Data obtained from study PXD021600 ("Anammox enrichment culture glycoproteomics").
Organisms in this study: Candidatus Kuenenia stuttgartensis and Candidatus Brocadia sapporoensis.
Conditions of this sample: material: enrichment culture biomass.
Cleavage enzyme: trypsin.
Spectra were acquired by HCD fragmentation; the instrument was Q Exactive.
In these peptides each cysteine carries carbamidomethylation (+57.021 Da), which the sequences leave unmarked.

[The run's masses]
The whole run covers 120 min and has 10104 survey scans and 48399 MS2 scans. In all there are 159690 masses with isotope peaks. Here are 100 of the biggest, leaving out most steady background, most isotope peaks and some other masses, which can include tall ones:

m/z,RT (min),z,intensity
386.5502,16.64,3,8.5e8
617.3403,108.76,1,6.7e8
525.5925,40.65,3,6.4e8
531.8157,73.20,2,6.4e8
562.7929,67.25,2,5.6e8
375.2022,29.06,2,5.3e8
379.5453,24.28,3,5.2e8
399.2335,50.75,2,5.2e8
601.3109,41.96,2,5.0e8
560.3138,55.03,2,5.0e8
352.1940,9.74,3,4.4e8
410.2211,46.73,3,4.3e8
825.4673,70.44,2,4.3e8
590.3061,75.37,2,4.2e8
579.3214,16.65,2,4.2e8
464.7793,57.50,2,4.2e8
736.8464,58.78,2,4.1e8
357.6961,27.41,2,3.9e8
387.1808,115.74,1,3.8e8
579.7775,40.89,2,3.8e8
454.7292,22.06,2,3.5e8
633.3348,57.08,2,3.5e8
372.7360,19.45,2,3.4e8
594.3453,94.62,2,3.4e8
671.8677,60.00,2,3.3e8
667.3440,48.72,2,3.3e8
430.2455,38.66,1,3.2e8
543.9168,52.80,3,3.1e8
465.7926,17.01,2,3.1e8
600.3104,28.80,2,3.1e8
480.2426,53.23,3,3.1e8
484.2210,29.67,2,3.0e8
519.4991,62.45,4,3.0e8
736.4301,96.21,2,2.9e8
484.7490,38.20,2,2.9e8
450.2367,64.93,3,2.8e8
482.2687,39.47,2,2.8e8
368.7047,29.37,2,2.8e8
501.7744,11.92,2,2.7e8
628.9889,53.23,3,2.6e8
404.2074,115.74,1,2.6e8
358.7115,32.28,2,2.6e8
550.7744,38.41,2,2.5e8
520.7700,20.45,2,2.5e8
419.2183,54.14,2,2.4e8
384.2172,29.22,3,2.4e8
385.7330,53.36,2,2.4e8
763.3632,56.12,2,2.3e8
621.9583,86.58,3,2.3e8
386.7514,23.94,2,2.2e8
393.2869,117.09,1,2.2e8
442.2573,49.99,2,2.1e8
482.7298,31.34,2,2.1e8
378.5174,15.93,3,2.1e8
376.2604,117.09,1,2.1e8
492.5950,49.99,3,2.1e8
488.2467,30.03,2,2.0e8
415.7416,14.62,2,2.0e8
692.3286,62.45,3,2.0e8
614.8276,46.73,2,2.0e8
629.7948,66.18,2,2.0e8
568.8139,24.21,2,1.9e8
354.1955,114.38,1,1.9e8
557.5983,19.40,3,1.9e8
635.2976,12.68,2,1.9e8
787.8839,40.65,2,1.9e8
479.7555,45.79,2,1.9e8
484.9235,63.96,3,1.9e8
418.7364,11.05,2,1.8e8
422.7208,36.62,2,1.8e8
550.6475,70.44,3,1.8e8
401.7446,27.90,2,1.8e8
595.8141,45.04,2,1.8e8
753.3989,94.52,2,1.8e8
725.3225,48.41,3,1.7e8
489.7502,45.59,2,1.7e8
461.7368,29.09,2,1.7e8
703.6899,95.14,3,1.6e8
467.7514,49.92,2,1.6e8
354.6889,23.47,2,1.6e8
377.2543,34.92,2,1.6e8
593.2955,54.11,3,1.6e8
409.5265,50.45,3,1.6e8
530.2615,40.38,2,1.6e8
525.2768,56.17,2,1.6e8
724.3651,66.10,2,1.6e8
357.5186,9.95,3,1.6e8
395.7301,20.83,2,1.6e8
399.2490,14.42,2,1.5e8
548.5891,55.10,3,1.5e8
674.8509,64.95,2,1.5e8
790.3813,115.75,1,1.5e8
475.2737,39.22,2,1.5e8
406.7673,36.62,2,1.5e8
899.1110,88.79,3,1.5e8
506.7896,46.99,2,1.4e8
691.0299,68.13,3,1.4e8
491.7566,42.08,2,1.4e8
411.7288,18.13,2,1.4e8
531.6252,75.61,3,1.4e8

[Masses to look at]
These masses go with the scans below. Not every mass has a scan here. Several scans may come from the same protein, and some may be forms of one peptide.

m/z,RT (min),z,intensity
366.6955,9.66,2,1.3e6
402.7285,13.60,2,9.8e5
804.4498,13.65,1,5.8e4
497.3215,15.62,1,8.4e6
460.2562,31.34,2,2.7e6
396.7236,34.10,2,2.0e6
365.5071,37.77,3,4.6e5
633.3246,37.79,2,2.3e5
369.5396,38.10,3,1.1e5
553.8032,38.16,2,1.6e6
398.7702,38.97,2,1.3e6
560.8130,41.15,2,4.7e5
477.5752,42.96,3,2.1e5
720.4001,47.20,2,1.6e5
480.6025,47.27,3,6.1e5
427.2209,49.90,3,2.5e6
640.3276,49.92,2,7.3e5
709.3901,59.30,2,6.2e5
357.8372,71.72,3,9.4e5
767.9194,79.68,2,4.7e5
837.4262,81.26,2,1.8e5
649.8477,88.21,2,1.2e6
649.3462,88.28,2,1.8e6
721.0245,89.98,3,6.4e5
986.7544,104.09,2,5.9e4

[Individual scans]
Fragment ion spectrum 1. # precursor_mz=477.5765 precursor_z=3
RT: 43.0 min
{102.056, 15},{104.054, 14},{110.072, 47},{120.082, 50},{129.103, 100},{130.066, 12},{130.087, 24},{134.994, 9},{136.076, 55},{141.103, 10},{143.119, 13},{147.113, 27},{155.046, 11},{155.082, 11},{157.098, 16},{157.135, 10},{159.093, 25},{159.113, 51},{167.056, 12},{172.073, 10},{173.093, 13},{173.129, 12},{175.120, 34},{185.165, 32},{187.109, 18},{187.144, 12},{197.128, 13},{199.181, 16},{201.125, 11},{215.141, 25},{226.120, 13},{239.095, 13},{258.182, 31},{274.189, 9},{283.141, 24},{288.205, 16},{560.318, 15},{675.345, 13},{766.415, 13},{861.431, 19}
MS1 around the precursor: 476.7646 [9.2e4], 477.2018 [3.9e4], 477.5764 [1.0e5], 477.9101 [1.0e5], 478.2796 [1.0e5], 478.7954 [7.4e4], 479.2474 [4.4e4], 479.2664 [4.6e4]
Possible peptides:
- GNGVEIWDAEGKR [fairly high, 90%]
From: Acetylornithine aminotransferase (argD, Q1PX83, Kuenenia stuttgartiensis)
Matched peaks:
{102.056, 15} [imm E],{104.054, 14} [?],{110.072, 47} [?],{120.082, 50} [?],{129.103, 100} [?],{130.066, 12} [?],{130.087, 24} [?],{134.994, 9} [?],{136.076, 55} [?],{141.103, 10} [?],{143.119, 13} [?],{147.113, 27} [?],{155.046, 11} [b2-NH3],{155.082, 11} [?],{157.098, 16} [?],{157.135, 10} [?],{159.093, 25} [imm W],{159.113, 51} [?],{167.056, 12} [?],{172.073, 10} [b2],{173.093, 13} [?],{173.129, 12} [?],{175.120, 34} [y1],{185.165, 32} [?],{187.109, 18} [?],{187.144, 12} [?],{197.128, 13} [?],{199.181, 16} [?],{201.125, 11} [?],{215.141, 25} [?],{226.120, 13} [?],{239.095, 13} [?],{258.182, 31} [?],{274.189, 9} [?],{283.141, 24} [?],{288.205, 16} [?],{560.318, 15} [y5],{675.345, 13} [y6],{766.415, 13} [?],{861.431, 19} [y7]

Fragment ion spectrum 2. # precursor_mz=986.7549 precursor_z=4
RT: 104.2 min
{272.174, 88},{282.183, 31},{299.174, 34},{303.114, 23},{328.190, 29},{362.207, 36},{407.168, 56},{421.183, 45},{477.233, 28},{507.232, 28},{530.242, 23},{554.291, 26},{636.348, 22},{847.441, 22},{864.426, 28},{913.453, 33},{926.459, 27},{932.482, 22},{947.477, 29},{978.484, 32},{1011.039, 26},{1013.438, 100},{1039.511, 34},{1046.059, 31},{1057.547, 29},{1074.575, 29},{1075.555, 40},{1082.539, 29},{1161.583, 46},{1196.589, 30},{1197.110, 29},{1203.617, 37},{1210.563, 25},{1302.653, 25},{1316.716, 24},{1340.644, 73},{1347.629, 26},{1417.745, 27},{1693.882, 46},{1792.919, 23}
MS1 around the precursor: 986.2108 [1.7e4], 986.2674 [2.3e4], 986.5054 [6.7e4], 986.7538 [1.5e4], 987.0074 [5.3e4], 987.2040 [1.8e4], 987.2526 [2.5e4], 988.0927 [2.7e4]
Possible peptides:
- DLVPGSHASTFGGNPLACAAGVAVFETIEKENLLDNTK picked at isotope +1 [fairly high, 90%]
From: Acetylornithine aminotransferase (argD, Q1PX83, Kuenenia stuttgartiensis)
Matched peaks:
{272.174, 88} [?],{282.183, 31} [internal PLA],{299.174, 34} [internal AAGV],{303.114, 23} [internal ACA],{328.190, 29} [b3],{362.207, 36} [y3],{407.168, 56} [?],{421.183, 45} [?],{477.233, 28} [y4],{507.232, 28} [?],{530.242, 23} [?],{554.291, 26} [?],{636.348, 22} [?],{847.441, 22} [y14++],{864.426, 28} [b9],{913.453, 33} [?],{926.459, 27} [?],{932.482, 22} [y16++],{947.477, 29} [b10-H2O],{978.484, 32} [?],{1011.039, 26} [?],{1013.438, 100} [?],{1039.511, 34} [?],{1046.059, 31} [y19++],{1057.547, 29} [y9-NH3],{1074.575, 29} [y9],{1075.555, 40} [?],{1082.539, 29} [?],{1161.583, 46} [y21++],{1196.589, 30} [?],{1197.110, 29} [y22++],{1203.617, 37} [y10],{1210.563, 25} [?],{1302.653, 25} [?],{1316.716, 24} [y11],{1340.644, 73} [b14],{1347.629, 26} [?],{1417.745, 27} [y12],{1693.882, 46} [y14],{1792.919, 23} [y15]

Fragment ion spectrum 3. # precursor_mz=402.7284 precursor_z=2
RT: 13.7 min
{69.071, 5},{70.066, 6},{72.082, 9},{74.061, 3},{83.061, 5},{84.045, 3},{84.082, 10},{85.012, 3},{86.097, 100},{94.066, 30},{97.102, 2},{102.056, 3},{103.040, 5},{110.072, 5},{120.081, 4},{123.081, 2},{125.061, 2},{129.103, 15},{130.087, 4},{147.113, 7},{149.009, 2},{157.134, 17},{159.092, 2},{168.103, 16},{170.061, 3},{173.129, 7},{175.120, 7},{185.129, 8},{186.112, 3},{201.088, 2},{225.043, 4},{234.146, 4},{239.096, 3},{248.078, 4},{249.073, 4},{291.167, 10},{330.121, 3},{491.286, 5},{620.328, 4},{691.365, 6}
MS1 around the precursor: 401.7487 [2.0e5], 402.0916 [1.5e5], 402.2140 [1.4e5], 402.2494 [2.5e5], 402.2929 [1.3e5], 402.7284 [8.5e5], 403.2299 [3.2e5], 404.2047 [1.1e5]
Possible peptides:
- IAESLGSK [high, 99%]
From: PEGA domain-containing protein (KsCSTR_00820, Q1PV60, Kuenenia stuttgartiensis)
Matched peaks:
{69.071, 5} [?],{70.066, 6} [?],{72.082, 9} [?],{74.061, 3} [?],{83.061, 5} [?],{84.045, 3} [imm E-H2O],{84.082, 10} [imm K-NH3],{85.012, 3} [?],{86.097, 100} [imm L/I],{94.066, 30} [?],{97.102, 2} [?],{102.056, 3} [imm E],{103.040, 5} [?],{110.072, 5} [?],{120.081, 4} [?],{123.081, 2} [?],{125.061, 2} [?],{129.103, 15} [y1-H2O],{130.087, 4} [y1-NH3],{147.113, 7} [y1],{149.009, 2} [?],{157.134, 17} [a2],{159.092, 2} [?],{168.103, 16} [?],{170.061, 3} [?],{173.129, 7} [?],{175.120, 7} [?],{185.129, 8} [b2],{186.112, 3} [?],{201.088, 2} [internal AE],{225.043, 4} [?],{234.146, 4} [y2],{239.096, 3} [?],{248.078, 4} [?],{249.073, 4} [?],{291.167, 10} [y3],{330.121, 3} [?],{491.286, 5} [y5],{620.328, 4} [y6],{691.365, 6} [y7]

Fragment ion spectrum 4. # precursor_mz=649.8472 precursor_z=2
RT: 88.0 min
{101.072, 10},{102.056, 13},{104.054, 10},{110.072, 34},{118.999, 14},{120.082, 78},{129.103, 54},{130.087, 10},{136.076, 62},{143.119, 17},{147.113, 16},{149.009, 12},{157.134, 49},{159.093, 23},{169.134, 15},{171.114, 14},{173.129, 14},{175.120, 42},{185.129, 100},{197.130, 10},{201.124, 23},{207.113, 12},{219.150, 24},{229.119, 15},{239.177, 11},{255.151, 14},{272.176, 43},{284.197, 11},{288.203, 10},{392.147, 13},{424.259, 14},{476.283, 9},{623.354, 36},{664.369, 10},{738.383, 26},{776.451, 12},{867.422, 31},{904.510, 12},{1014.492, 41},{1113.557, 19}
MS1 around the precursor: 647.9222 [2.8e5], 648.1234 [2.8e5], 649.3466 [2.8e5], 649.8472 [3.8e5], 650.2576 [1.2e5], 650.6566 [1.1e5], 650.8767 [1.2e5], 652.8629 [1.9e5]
Possible peptides:
- IAVFEDFITSR picked at isotope +1 [high, 99%]
From: PEGA domain-containing protein (KsCSTR_00820, Q1PV60, Kuenenia stuttgartiensis)
Matched peaks:
{101.072, 10} [?],{102.056, 13} [imm E],{104.054, 10} [?],{110.072, 34} [?],{118.999, 14} [?],{120.082, 78} [imm F],{129.103, 54} [?],{130.087, 10} [?],{136.076, 62} [?],{143.119, 17} [internal AV-CO],{147.113, 16} [?],{149.009, 12} [?],{157.134, 49} [a2],{159.093, 23} [?],{169.134, 15} [?],{171.114, 14} [internal AV],{173.129, 14} [?],{175.120, 42} [y1],{185.129, 100} [b2],{197.130, 10} [?],{201.124, 23} [?],{207.113, 12} [?],{219.150, 24} [?],{229.119, 15} [?],{239.177, 11} [?],{255.151, 14} [?],{272.176, 43} [?],{284.197, 11} [b3],{288.203, 10} [?],{392.147, 13} [internal FED],{424.259, 14} [?],{476.283, 9} [y4],{623.354, 36} [y5],{664.369, 10} [?],{738.383, 26} [y6],{776.451, 12} [?],{867.422, 31} [y7],{904.510, 12} [?],{1014.492, 41} [y8],{1113.557, 19} [y9]

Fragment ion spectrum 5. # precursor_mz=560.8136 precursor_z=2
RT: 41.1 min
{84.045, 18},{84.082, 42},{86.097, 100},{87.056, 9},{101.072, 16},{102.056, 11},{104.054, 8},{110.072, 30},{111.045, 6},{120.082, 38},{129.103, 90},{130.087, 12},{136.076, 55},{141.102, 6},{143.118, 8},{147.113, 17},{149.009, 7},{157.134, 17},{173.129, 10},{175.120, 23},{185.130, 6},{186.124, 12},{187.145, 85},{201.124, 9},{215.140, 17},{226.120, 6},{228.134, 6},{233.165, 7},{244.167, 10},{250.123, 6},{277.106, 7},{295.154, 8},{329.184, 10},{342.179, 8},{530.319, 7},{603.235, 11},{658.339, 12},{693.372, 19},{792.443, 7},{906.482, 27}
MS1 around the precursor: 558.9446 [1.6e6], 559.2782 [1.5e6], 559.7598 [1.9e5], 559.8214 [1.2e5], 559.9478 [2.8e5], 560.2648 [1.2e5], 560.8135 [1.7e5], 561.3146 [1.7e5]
Possible peptides: unassigned

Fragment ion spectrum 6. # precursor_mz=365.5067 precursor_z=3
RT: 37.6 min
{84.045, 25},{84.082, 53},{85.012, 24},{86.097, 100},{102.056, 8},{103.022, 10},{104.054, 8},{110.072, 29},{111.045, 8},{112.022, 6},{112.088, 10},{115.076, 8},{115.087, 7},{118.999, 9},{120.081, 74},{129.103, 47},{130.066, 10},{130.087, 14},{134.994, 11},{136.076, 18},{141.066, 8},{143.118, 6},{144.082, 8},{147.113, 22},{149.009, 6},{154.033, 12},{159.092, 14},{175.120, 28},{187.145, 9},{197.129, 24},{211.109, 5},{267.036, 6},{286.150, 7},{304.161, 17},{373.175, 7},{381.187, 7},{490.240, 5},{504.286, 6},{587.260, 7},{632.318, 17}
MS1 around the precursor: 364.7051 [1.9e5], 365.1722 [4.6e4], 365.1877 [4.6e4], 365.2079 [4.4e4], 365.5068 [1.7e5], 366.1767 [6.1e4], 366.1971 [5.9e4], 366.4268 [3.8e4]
Possible peptides:
- EGFRDWER [high, 99%]
From: PEGA domain-containing protein (KsCSTR_00820, Q1PV60, Kuenenia stuttgartiensis)
Matched peaks:
{84.045, 25} [imm E-H2O],{84.082, 53} [?],{85.012, 24} [?],{86.097, 100} [?],{102.056, 8} [a1],{103.022, 10} [?],{104.054, 8} [?],{110.072, 29} [?],{111.045, 8} [?],{112.022, 6} [?],{112.088, 10} [imm R-NH3],{115.076, 8} [?],{115.087, 7} [?],{118.999, 9} [?],{120.081, 74} [imm F],{129.103, 47} [?],{130.066, 10} [?],{130.087, 14} [?],{134.994, 11} [?],{136.076, 18} [?],{141.066, 8} [?],{143.118, 6} [?],{144.082, 8} [?],{147.113, 22} [?],{149.009, 6} [?],{154.033, 12} [?],{159.092, 14} [imm W],{175.120, 28} [y1],{187.145, 9} [?],{197.129, 24} [?],{211.109, 5} [?],{267.036, 6} [?],{286.150, 7} [y2-H2O],{304.161, 17} [y2],{373.175, 7} [?],{381.187, 7} [y5++],{490.240, 5} [b4],{504.286, 6} [?],{587.260, 7} [b5-H2O],{632.318, 17} [?]

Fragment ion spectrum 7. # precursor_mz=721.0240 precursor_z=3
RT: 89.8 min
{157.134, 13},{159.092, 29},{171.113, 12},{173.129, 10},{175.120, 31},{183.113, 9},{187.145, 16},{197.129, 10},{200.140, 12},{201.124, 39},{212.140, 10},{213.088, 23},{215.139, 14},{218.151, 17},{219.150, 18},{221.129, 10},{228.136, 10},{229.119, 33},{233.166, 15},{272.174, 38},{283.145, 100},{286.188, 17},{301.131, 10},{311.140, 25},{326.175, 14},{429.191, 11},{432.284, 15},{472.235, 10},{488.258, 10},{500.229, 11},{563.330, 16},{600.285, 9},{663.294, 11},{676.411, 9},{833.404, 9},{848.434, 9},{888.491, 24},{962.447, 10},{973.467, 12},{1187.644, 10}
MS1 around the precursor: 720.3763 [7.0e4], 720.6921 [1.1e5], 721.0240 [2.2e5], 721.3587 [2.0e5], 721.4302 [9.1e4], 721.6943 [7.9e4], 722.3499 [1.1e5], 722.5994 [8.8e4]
Possible peptides:
- YFAYQHYGIEPDIMTLAK picked at isotope +1 [fairly high, 90%]
From: Acetylornithine aminotransferase (argD, Q1PX83, Kuenenia stuttgartiensis)
Matched peaks:
{157.134, 13} [?],{159.092, 29} [?],{171.113, 12} [?],{173.129, 10} [?],{175.120, 31} [?],{183.113, 9} [?],{187.145, 16} [?],{197.129, 10} [?],{200.140, 12} [y2-H2O],{201.124, 39} [y2-NH3],{212.140, 10} [?],{213.088, 23} [?],{215.139, 14} [?],{218.151, 17} [y2],{219.150, 18} [?],{221.129, 10} [?],{228.136, 10} [?],{229.119, 33} [?],{233.166, 15} [?],{272.174, 38} [?],{283.145, 100} [a2],{286.188, 17} [?],{301.131, 10} [?],{311.140, 25} [b2],{326.175, 14} [internal PDI],{429.191, 11} [internal YQH],{432.284, 15} [y4],{472.235, 10} [?],{488.258, 10} [?],{500.229, 11} [internal AYQH],{563.330, 16} [y5],{600.285, 9} [?],{663.294, 11} [?],{676.411, 9} [y6],{833.404, 9} [?],{848.434, 9} [?],{888.491, 24} [y8],{962.447, 10} [?],{973.467, 12} [?],{1187.644, 10} [y11]

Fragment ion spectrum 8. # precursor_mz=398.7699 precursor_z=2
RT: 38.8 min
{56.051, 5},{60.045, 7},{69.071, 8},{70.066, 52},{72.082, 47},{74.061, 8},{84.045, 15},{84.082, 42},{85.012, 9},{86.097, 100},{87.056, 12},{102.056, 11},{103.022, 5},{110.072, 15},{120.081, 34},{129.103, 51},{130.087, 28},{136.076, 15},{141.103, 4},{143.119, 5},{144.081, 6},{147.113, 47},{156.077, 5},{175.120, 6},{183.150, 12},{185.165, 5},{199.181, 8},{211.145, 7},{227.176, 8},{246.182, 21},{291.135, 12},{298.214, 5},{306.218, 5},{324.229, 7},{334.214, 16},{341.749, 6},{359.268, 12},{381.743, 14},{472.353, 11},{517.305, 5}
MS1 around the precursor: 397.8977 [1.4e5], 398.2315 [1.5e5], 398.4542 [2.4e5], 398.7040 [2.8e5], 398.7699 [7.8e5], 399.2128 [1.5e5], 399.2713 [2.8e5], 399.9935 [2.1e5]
Possible peptides:
- NPILLVK [high, 98%]
From: Acetylornithine aminotransferase (argD, Q1PX83, Kuenenia stuttgartiensis)
Matched peaks:
{56.051, 5} [?],{60.045, 7} [?],{69.071, 8} [?],{70.066, 52} [imm P],{72.082, 47} [imm V],{74.061, 8} [?],{84.045, 15} [?],{84.082, 42} [imm K-NH3],{85.012, 9} [?],{86.097, 100} [imm L/I],{87.056, 12} [a1],{102.056, 11} [?],{103.022, 5} [?],{110.072, 15} [?],{120.081, 34} [?],{129.103, 51} [y1-H2O],{130.087, 28} [y1-NH3],{136.076, 15} [?],{141.103, 4} [?],{143.119, 5} [?],{144.081, 6} [?],{147.113, 47} [y1],{156.077, 5} [?],{175.120, 6} [?],{183.150, 12} [internal PI-CO],{185.165, 5} [?],{199.181, 8} [internal IL-CO],{211.145, 7} [internal PI],{227.176, 8} [internal IL],{246.182, 21} [y2],{291.135, 12} [?],{298.214, 5} [?],{306.218, 5} [?],{324.229, 7} [internal PIL],{334.214, 16} [?],{341.749, 6} [y6++],{359.268, 12} [y3],{381.743, 14} [?],{472.353, 11} [y4],{517.305, 5} [?]

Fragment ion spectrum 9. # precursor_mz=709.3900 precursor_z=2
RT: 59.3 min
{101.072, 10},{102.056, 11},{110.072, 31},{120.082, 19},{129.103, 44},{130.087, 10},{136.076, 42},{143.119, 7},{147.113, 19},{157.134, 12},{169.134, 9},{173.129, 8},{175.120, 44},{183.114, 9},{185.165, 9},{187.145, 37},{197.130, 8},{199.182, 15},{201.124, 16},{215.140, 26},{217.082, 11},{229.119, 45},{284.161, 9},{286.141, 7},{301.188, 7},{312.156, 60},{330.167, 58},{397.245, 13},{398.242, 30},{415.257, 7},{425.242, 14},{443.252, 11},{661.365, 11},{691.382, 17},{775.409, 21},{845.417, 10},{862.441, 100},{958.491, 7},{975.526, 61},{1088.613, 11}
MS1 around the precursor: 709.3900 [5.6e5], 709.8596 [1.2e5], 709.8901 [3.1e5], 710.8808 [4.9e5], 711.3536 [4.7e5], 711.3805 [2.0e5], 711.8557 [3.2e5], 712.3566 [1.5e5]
Possible peptides:
- LDTLLSNNTSALR [high, 99%]
From: PEGA domain-containing protein (KsCSTR_00820, Q1PV60, Kuenenia stuttgartiensis)
Matched peaks:
{101.072, 10} [?],{102.056, 11} [?],{110.072, 31} [?],{120.082, 19} [?],{129.103, 44} [?],{130.087, 10} [?],{136.076, 42} [?],{143.119, 7} [?],{147.113, 19} [?],{157.134, 12} [?],{169.134, 9} [?],{173.129, 8} [?],{175.120, 44} [y1],{183.114, 9} [?],{185.165, 9} [?],{187.145, 37} [internal TL-CO],{197.130, 8} [internal TL-H2O],{199.182, 15} [?],{201.124, 16} [a2],{215.140, 26} [internal TL],{217.082, 11} [internal DT],{229.119, 45} [b2],{284.161, 9} [?],{286.141, 7} [?],{301.188, 7} [?],{312.156, 60} [b3-H2O],{330.167, 58} [b3],{397.245, 13} [?],{398.242, 30} [?],{415.257, 7} [a4],{425.242, 14} [b4-H2O],{443.252, 11} [b4],{661.365, 11} [y6],{691.382, 17} [?],{775.409, 21} [y7],{845.417, 10} [y8-NH3],{862.441, 100} [y8],{958.491, 7} [y9-NH3],{975.526, 61} [y9],{1088.613, 11} [y10]

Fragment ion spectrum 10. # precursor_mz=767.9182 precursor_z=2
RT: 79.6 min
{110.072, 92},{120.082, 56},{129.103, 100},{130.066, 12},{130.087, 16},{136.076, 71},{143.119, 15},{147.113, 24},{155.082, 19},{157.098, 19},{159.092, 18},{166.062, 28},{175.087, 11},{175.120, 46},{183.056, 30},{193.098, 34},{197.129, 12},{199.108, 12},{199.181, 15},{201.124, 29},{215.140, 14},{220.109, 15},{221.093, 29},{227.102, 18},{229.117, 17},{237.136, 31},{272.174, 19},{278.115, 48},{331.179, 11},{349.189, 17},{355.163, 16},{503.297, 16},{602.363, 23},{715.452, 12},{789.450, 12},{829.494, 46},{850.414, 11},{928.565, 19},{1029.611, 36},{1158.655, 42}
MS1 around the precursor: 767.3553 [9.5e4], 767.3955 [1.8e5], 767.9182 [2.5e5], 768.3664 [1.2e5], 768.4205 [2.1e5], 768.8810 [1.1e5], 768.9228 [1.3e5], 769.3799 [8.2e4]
Possible peptides:
- GYGVETVNLVTNLR [high, 99%]
From: PEGA domain-containing protein (KsCSTR_00820, Q1PV60, Kuenenia stuttgartiensis)
Matched peaks:
{110.072, 92} [?],{120.082, 56} [?],{129.103, 100} [?],{130.066, 12} [?],{130.087, 16} [?],{136.076, 71} [imm Y],{143.119, 15} [?],{147.113, 24} [?],{155.082, 19} [?],{157.098, 19} [?],{159.092, 18} [?],{166.062, 28} [?],{175.087, 11} [?],{175.120, 46} [y1],{183.056, 30} [?],{193.098, 34} [a2],{197.129, 12} [?],{199.108, 12} [?],{199.181, 15} [?],{201.124, 29} [?],{215.140, 14} [?],{220.109, 15} [?],{221.093, 29} [b2],{227.102, 18} [?],{229.117, 17} [?],{237.136, 31} [?],{272.174, 19} [?],{278.115, 48} [b3],{331.179, 11} [?],{349.189, 17} [?],{355.163, 16} [?],{503.297, 16} [y4],{602.363, 23} [y5],{715.452, 12} [y6],{789.450, 12} [?],{829.494, 46} [y7],{850.414, 11} [?],{928.565, 19} [y8],{1029.611, 36} [y9],{1158.655, 42} [y10]

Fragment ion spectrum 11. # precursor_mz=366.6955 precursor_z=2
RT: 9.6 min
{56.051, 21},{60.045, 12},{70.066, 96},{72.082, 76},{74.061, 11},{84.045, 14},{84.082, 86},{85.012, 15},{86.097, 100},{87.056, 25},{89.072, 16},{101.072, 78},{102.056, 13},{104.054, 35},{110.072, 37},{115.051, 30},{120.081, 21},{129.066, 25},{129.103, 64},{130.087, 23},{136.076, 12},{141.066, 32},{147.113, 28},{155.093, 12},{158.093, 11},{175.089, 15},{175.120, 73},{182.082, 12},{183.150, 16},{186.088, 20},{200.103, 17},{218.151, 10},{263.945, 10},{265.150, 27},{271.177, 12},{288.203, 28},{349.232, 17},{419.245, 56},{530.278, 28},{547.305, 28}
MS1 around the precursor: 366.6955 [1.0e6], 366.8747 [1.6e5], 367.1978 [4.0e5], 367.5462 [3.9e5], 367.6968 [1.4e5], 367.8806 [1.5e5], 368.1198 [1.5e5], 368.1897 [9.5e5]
Possible peptides:
- GGAQMLR [fairly high, 90%]
From: PEGA domain-containing protein (KsCSTR_00820, Q1PV60, Kuenenia stuttgartiensis)
Matched peaks:
{56.051, 21} [?],{60.045, 12} [?],{70.066, 96} [?],{72.082, 76} [?],{74.061, 11} [?],{84.045, 14} [imm Q-NH3],{84.082, 86} [?],{85.012, 15} [?],{86.097, 100} [imm L/I],{87.056, 25} [a2],{89.072, 16} [?],{101.072, 78} [imm Q],{102.056, 13} [?],{104.054, 35} [imm M],{110.072, 37} [?],{115.051, 30} [b2],{120.081, 21} [?],{129.066, 25} [?],{129.103, 64} [?],{130.087, 23} [?],{136.076, 12} [?],{141.066, 32} [?],{147.113, 28} [?],{155.093, 12} [?],{158.093, 11} [a3],{175.089, 15} [?],{175.120, 73} [y1],{182.082, 12} [?],{183.150, 16} [?],{186.088, 20} [b3],{200.103, 17} [?],{218.151, 10} [?],{263.945, 10} [?],{265.150, 27} [?],{271.177, 12} [y2-NH3],{288.203, 28} [y2],{349.232, 17} [?],{419.245, 56} [y3],{530.278, 28} [y4-NH3],{547.305, 28} [y4]

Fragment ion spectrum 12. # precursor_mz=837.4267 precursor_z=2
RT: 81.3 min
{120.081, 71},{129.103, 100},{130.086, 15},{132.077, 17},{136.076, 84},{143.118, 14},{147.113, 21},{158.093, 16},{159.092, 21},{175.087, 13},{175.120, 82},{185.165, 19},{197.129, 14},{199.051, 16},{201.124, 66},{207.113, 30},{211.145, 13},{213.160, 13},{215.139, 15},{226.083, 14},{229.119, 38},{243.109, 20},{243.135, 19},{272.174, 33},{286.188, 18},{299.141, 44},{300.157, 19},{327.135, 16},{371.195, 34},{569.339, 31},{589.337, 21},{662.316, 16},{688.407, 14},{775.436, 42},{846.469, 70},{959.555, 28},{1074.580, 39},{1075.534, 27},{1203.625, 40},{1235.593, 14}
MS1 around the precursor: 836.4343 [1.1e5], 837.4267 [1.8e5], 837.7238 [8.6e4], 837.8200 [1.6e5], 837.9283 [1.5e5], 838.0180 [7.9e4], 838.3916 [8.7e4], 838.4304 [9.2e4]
Possible peptides:
- DLNQEDIASVAEITR [high, 99%]
From: CRISPR-associated protein (KsCSTR_23040, Q1Q3J1, Kuenenia stuttgartiensis)
Matched peaks:
{120.081, 71} [?],{129.103, 100} [?],{130.086, 15} [?],{132.077, 17} [?],{136.076, 84} [?],{143.118, 14} [?],{147.113, 21} [?],{158.093, 16} [y1-NH3],{159.092, 21} [?],{175.087, 13} [?],{175.120, 82} [y1],{185.165, 19} [?],{197.129, 14} [?],{199.051, 16} [?],{201.124, 66} [a2],{207.113, 30} [?],{211.145, 13} [?],{213.160, 13} [?],{215.139, 15} [?],{226.083, 14} [?],{229.119, 38} [b2],{243.109, 20} [?],{243.135, 19} [?],{272.174, 33} [?],{286.188, 18} [?],{299.141, 44} [?],{300.157, 19} [internal DIA],{327.135, 16} [?],{371.195, 34} [?],{569.339, 31} [?],{589.337, 21} [y5],{662.316, 16} [?],{688.407, 14} [y6],{775.436, 42} [y7],{846.469, 70} [y8],{959.555, 28} [y9],{1074.580, 39} [y10],{1075.534, 27} [?],{1203.625, 40} [y11],{1235.593, 14} [?]

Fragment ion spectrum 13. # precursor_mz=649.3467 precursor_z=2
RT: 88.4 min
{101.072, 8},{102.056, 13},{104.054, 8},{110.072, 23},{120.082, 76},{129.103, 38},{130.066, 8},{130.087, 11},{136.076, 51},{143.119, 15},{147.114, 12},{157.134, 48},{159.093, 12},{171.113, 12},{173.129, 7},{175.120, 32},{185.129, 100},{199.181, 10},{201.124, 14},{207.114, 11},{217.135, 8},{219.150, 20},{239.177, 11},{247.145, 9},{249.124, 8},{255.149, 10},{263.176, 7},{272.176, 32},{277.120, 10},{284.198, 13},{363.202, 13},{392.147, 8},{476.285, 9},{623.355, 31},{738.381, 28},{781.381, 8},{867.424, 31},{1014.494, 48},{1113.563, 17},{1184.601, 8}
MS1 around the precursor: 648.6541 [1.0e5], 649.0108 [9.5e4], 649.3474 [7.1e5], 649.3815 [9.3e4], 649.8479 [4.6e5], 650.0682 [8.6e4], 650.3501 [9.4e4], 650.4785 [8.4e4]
Possible peptides:
- IAVFEDFITSR [high, 99%]
From: PEGA domain-containing protein (KsCSTR_00820, Q1PV60, Kuenenia stuttgartiensis)
Matched peaks:
{101.072, 8} [?],{102.056, 13} [imm E],{104.054, 8} [?],{110.072, 23} [?],{120.082, 76} [imm F],{129.103, 38} [?],{130.066, 8} [?],{130.087, 11} [?],{136.076, 51} [?],{143.119, 15} [internal AV-CO],{147.114, 12} [?],{157.134, 48} [a2],{159.093, 12} [?],{171.113, 12} [internal AV],{173.129, 7} [?],{175.120, 32} [y1],{185.129, 100} [b2],{199.181, 10} [?],{201.124, 14} [?],{207.114, 11} [?],{217.135, 8} [?],{219.150, 20} [internal VF-CO],{239.177, 11} [?],{247.145, 9} [internal VF],{249.124, 8} [internal FE-CO],{255.149, 10} [?],{263.176, 7} [?],{272.176, 32} [?],{277.120, 10} [internal FE],{284.198, 13} [b3],{363.202, 13} [y3],{392.147, 8} [internal FED],{476.285, 9} [y4],{623.355, 31} [y5],{738.381, 28} [y6],{781.381, 8} [?],{867.424, 31} [y7],{1014.494, 48} [y8],{1113.563, 17} [y9],{1184.601, 8} [y10]

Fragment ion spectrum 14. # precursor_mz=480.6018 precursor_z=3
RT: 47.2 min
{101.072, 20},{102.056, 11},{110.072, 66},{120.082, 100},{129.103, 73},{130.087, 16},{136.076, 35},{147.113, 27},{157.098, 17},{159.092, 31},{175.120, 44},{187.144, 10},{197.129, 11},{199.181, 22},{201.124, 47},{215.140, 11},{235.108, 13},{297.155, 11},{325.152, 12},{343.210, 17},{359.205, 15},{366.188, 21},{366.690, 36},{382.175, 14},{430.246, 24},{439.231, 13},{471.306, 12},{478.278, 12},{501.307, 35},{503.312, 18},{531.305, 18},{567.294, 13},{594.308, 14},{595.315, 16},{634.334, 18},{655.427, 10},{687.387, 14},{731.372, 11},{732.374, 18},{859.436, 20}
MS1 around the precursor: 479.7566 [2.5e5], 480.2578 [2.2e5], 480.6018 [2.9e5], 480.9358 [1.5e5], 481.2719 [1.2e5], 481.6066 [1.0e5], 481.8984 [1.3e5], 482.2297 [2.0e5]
Possible peptides:
- DLQLEGEAIKPAR [fairly high, 90%]
From: CRISPR-associated protein (KsCSTR_23040, Q1Q3J1, Kuenenia stuttgartiensis)
Matched peaks:
{101.072, 20} [imm Q],{102.056, 11} [imm E],{110.072, 66} [?],{120.082, 100} [?],{129.103, 73} [?],{130.087, 16} [?],{136.076, 35} [?],{147.113, 27} [?],{157.098, 17} [?],{159.092, 31} [?],{175.120, 44} [y1],{187.144, 10} [?],{197.129, 11} [?],{199.181, 22} [?],{201.124, 47} [a2],{215.140, 11} [?],{235.108, 13} [?],{297.155, 11} [?],{325.152, 12} [?],{343.210, 17} [y3],{359.205, 15} [?],{366.188, 21} [?],{366.690, 36} [?],{382.175, 14} [?],{430.246, 24} [?],{439.231, 13} [?],{471.306, 12} [y4],{478.278, 12} [?],{501.307, 35} [?],{503.312, 18} [?],{531.305, 18} [?],{567.294, 13} [?],{594.308, 14} [?],{595.315, 16} [?],{634.334, 18} [?],{655.427, 10} [y6],{687.387, 14} [?],{731.372, 11} [?],{732.374, 18} [?],{859.436, 20} [?]

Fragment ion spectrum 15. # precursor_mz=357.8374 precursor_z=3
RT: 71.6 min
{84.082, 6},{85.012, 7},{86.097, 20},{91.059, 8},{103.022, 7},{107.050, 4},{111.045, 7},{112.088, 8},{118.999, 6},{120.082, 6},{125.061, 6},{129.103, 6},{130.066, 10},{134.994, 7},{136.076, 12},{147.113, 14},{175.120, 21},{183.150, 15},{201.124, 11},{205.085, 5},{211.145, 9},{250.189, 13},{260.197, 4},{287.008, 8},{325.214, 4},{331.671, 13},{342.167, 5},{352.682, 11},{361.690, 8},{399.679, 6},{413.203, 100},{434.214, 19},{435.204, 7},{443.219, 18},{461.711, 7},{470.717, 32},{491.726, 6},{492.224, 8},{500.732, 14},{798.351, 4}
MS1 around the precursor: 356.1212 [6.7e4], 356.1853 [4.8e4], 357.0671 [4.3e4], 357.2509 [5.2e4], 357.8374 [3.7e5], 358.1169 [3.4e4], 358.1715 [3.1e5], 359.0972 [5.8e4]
Possible peptides: unassigned

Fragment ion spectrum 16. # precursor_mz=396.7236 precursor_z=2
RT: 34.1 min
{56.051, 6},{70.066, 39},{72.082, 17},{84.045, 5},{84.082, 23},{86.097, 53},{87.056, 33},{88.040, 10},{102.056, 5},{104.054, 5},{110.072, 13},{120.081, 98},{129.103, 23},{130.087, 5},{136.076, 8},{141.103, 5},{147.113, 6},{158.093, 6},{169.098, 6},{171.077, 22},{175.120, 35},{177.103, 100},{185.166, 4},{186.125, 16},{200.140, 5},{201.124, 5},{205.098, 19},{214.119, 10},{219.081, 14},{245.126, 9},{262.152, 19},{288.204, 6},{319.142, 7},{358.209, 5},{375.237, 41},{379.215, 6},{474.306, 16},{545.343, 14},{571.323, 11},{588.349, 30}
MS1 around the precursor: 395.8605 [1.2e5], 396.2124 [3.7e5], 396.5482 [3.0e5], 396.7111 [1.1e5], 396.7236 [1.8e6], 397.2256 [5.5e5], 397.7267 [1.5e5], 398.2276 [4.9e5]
Possible peptides:
- GFNVISR [high, 99%]
From: PEGA domain-containing protein (KsCSTR_00820, Q1PV60, Kuenenia stuttgartiensis)
Matched peaks:
{56.051, 6} [?],{70.066, 39} [?],{72.082, 17} [imm V],{84.045, 5} [?],{84.082, 23} [?],{86.097, 53} [imm L/I],{87.056, 33} [imm N],{88.040, 10} [?],{102.056, 5} [?],{104.054, 5} [?],{110.072, 13} [?],{120.081, 98} [imm F],{129.103, 23} [?],{130.087, 5} [?],{136.076, 8} [?],{141.103, 5} [?],{147.113, 6} [?],{158.093, 6} [y1-NH3],{169.098, 6} [?],{171.077, 22} [?],{175.120, 35} [y1],{177.103, 100} [a2],{185.166, 4} [?],{186.125, 16} [internal NV-CO],{200.140, 5} [?],{201.124, 5} [internal IS],{205.098, 19} [b2],{214.119, 10} [internal NV],{219.081, 14} [?],{245.126, 9} [y2-NH3],{262.152, 19} [y2],{288.204, 6} [?],{319.142, 7} [b3],{358.209, 5} [y3-NH3],{375.237, 41} [y3],{379.215, 6} [?],{474.306, 16} [y4],{545.343, 14} [?],{571.323, 11} [y5-NH3],{588.349, 30} [y5]

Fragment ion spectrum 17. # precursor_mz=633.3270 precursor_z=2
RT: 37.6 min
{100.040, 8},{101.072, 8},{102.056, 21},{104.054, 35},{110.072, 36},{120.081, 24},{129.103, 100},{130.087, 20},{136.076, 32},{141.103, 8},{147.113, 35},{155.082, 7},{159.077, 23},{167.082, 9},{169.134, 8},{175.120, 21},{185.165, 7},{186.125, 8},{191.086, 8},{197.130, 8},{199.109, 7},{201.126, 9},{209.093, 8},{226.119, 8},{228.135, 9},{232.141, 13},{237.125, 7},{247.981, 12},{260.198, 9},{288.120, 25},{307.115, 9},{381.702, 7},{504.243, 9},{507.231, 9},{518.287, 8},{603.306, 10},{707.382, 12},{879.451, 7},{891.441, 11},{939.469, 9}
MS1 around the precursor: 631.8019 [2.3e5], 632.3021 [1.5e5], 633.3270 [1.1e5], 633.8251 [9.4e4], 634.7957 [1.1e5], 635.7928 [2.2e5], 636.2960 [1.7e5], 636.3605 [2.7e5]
Possible peptides:
- TGEVYLVNENK [high, 99%]
From: Cache domain-containing protein (KsCSTR_10660, Q1PYN2, Kuenenia stuttgartiensis)
Matched peaks:
{100.040, 8} [?],{101.072, 8} [?],{102.056, 21} [imm E],{104.054, 35} [?],{110.072, 36} [?],{120.081, 24} [?],{129.103, 100} [y1-H2O],{130.087, 20} [y1-NH3],{136.076, 32} [imm Y],{141.103, 8} [?],{147.113, 35} [y1],{155.082, 7} [?],{159.077, 23} [b2],{167.082, 9} [?],{169.134, 8} [?],{175.120, 21} [?],{185.165, 7} [?],{186.125, 8} [?],{191.086, 8} [?],{197.130, 8} [?],{199.109, 7} [?],{201.126, 9} [?],{209.093, 8} [?],{226.119, 8} [?],{228.135, 9} [?],{232.141, 13} [?],{237.125, 7} [?],{247.981, 12} [?],{260.198, 9} [?],{288.120, 25} [b3],{307.115, 9} [?],{381.702, 7} [?],{504.243, 9} [y4],{507.231, 9} [?],{518.287, 8} [?],{603.306, 10} [y5],{707.382, 12} [?],{879.451, 7} [y7],{891.441, 11} [?],{939.469, 9} [?]

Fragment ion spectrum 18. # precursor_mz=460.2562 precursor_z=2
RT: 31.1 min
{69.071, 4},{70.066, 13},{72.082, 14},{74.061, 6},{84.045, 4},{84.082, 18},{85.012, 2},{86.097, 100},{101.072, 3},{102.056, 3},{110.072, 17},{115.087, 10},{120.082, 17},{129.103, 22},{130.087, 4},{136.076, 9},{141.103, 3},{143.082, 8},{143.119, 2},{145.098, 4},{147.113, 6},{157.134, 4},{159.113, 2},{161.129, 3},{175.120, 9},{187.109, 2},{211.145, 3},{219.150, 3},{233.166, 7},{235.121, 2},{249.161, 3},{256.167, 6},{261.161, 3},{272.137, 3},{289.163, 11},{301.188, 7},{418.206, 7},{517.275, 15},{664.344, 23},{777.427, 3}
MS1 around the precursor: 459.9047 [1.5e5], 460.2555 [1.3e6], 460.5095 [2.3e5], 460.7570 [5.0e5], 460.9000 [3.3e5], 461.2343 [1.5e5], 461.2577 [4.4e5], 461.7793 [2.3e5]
Possible peptides:
- AAIFVENR [high, 99%]
From: PEGA domain-containing protein (KsCSTR_00820, Q1PV60, Kuenenia stuttgartiensis)
Matched peaks:
{69.071, 4} [?],{70.066, 13} [?],{72.082, 14} [imm V],{74.061, 6} [?],{84.045, 4} [imm E-H2O],{84.082, 18} [?],{85.012, 2} [?],{86.097, 100} [imm L/I],{101.072, 3} [?],{102.056, 3} [imm E],{110.072, 17} [?],{115.087, 10} [a2],{120.082, 17} [imm F],{129.103, 22} [?],{130.087, 4} [?],{136.076, 9} [?],{141.103, 3} [?],{143.082, 8} [b2],{143.119, 2} [?],{145.098, 4} [?],{147.113, 6} [?],{157.134, 4} [?],{159.113, 2} [?],{161.129, 3} [?],{175.120, 9} [y1],{187.109, 2} [?],{211.145, 3} [?],{219.150, 3} [?],{233.166, 7} [internal IF-CO],{235.121, 2} [?],{249.161, 3} [?],{256.167, 6} [b3],{261.161, 3} [internal IF],{272.137, 3} [y2-NH3],{289.163, 11} [y2],{301.188, 7} [?],{418.206, 7} [y3],{517.275, 15} [y4],{664.344, 23} [y5],{777.427, 3} [y6]

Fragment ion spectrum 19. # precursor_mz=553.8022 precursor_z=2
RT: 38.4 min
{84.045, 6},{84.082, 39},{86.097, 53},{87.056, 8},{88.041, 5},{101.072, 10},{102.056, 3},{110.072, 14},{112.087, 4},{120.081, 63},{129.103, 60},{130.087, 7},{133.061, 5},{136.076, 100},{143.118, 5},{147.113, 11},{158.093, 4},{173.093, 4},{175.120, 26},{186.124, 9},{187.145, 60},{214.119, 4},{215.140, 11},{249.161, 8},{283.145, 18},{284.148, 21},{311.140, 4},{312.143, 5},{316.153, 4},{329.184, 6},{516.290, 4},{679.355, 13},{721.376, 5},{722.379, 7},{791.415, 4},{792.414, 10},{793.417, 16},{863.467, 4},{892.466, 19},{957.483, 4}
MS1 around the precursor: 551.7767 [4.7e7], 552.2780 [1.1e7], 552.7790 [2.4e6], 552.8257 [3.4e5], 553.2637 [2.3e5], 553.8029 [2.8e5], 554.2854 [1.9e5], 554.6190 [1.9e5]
Possible peptides:
- TINVYNVQR [high, 99%]
From: PEGA domain-containing protein (KsCSTR_00820, Q1PV60, Kuenenia stuttgartiensis)
Matched peaks:
{84.045, 6} [imm Q-NH3],{84.082, 39} [?],{86.097, 53} [imm L/I],{87.056, 8} [imm N],{88.041, 5} [?],{101.072, 10} [imm Q],{102.056, 3} [?],{110.072, 14} [?],{112.087, 4} [imm R-NH3],{120.081, 63} [?],{129.103, 60} [?],{130.087, 7} [?],{133.061, 5} [?],{136.076, 100} [imm Y],{143.118, 5} [?],{147.113, 11} [?],{158.093, 4} [y1-NH3],{173.093, 4} [?],{175.120, 26} [y1],{186.124, 9} [internal NV-CO],{187.145, 60} [a2],{214.119, 4} [internal NV],{215.140, 11} [b2],{249.161, 8} [?],{283.145, 18} [?],{284.148, 21} [?],{311.140, 4} [?],{312.143, 5} [?],{316.153, 4} [?],{329.184, 6} [b3],{516.290, 4} [y4],{679.355, 13} [y5],{721.376, 5} [?],{722.379, 7} [?],{791.415, 4} [?],{792.414, 10} [?],{793.417, 16} [?],{863.467, 4} [?],{892.466, 19} [y7],{957.483, 4} [?]

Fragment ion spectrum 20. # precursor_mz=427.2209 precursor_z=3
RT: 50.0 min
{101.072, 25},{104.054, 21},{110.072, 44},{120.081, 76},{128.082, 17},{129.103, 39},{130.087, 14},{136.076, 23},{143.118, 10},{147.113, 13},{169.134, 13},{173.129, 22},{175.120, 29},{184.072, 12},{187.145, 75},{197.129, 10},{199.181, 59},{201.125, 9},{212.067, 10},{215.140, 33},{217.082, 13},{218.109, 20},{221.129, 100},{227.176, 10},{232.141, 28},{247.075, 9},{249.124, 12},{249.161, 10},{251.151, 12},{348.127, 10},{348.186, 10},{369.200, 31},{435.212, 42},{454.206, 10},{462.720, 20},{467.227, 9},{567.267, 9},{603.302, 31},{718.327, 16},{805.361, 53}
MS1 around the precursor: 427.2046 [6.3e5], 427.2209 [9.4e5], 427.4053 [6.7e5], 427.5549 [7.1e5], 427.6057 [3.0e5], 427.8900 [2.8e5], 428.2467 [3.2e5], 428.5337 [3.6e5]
Possible peptides:
- IITFSDSFHGR [high, 99%]
From: Acetylornithine aminotransferase (argD, Q1PX83, Kuenenia stuttgartiensis)
Matched peaks:
{101.072, 25} [?],{104.054, 21} [?],{110.072, 44} [imm H],{120.081, 76} [imm F],{128.082, 17} [?],{129.103, 39} [?],{130.087, 14} [?],{136.076, 23} [?],{143.118, 10} [?],{147.113, 13} [?],{169.134, 13} [?],{173.129, 22} [?],{175.120, 29} [y1],{184.072, 12} [?],{187.145, 75} [?],{197.129, 10} [?],{199.181, 59} [a2],{201.125, 9} [?],{212.067, 10} [?],{215.140, 33} [?],{217.082, 13} [?],{218.109, 20} [?],{221.129, 100} [?],{227.176, 10} [b2],{232.141, 28} [y2],{247.075, 9} [?],{249.124, 12} [?],{249.161, 10} [?],{251.151, 12} [?],{348.127, 10} [?],{348.186, 10} [?],{369.200, 31} [y3],{435.212, 42} [?],{454.206, 10} [?],{462.720, 20} [?],{467.227, 9} [?],{567.267, 9} [?],{603.302, 31} [y5],{718.327, 16} [y6],{805.361, 53} [y7]

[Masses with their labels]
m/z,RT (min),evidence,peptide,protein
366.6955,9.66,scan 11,GGAQMLR,PEGA domain-containing protein (Q1PV60)
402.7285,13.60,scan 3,IAESLGSK,PEGA domain-containing protein (Q1PV60)
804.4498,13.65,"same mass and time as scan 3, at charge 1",IAESLGSK,PEGA domain-containing protein (Q1PV60)
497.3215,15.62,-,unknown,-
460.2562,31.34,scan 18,AAIFVENR,PEGA domain-containing protein (Q1PV60)
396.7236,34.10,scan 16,GFNVISR,PEGA domain-containing protein (Q1PV60)
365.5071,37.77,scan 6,EGFRDWER,PEGA domain-containing protein (Q1PV60)
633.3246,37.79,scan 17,TGEVYLVNENK,Cache domain-containing protein (Q1PYN2)
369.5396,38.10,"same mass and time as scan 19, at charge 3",TINVYNVQR,PEGA domain-containing protein (Q1PV60)
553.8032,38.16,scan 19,TINVYNVQR,PEGA domain-containing protein (Q1PV60)
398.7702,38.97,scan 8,NPILLVK,argD
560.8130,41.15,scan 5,unknown,-
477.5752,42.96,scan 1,GNGVEIWDAEGKR,argD
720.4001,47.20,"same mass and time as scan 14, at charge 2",DLQLEGEAIKPAR,CRISPR-associated protein (Q1Q3J1)
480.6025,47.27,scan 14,DLQLEGEAIKPAR,CRISPR-associated protein (Q1Q3J1)
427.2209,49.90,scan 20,IITFSDSFHGR,argD
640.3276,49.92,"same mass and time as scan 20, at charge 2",IITFSDSFHGR,argD
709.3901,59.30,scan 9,LDTLLSNNTSALR,PEGA domain-containing protein (Q1PV60)
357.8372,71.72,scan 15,unknown,-
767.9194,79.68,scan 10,GYGVETVNLVTNLR,PEGA domain-containing protein (Q1PV60)
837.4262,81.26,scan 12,DLNQEDIASVAEITR,CRISPR-associated protein (Q1Q3J1)
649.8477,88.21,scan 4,IAVFEDFITSR picked at isotope +1,PEGA domain-containing protein (Q1PV60)
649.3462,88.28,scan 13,IAVFEDFITSR,PEGA domain-containing protein (Q1PV60)
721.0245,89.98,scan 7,YFAYQHYGIEPDIMTLAK picked at isotope +1,argD
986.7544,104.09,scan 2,DLVPGSHASTFGGNPLACAAGVAVFETIEKENLLDNTK picked at isotope +1,argD

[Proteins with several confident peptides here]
- Scans 1, 2, 7, 8 and 20: 5 peptides of Acetylornithine aminotransferase (argD, Q1PX83, Kuenenia stuttgartiensis). These scans cover residues 21-40, 128-138, 232-249 and 269-306 of its 393 residues.
- Scans 3, 4, 6, 9, 10, 11, 13, 16, 18 and 19: 9 peptides of PEGA domain-containing protein (KsCSTR_00820, Q1PV60, Kuenenia stuttgartiensis). These scans cover residues 38-45, 54-64, 69-75, 95-107, 134-147, 197-204, 290-306 and 347-353 of its 377 residues.
- Scans 12 and 14: 2 peptides of CRISPR-associated protein (KsCSTR_23040, Q1Q3J1, Kuenenia stuttgartiensis). These scans cover residues 17-29 and 220-234 of its 461 residues.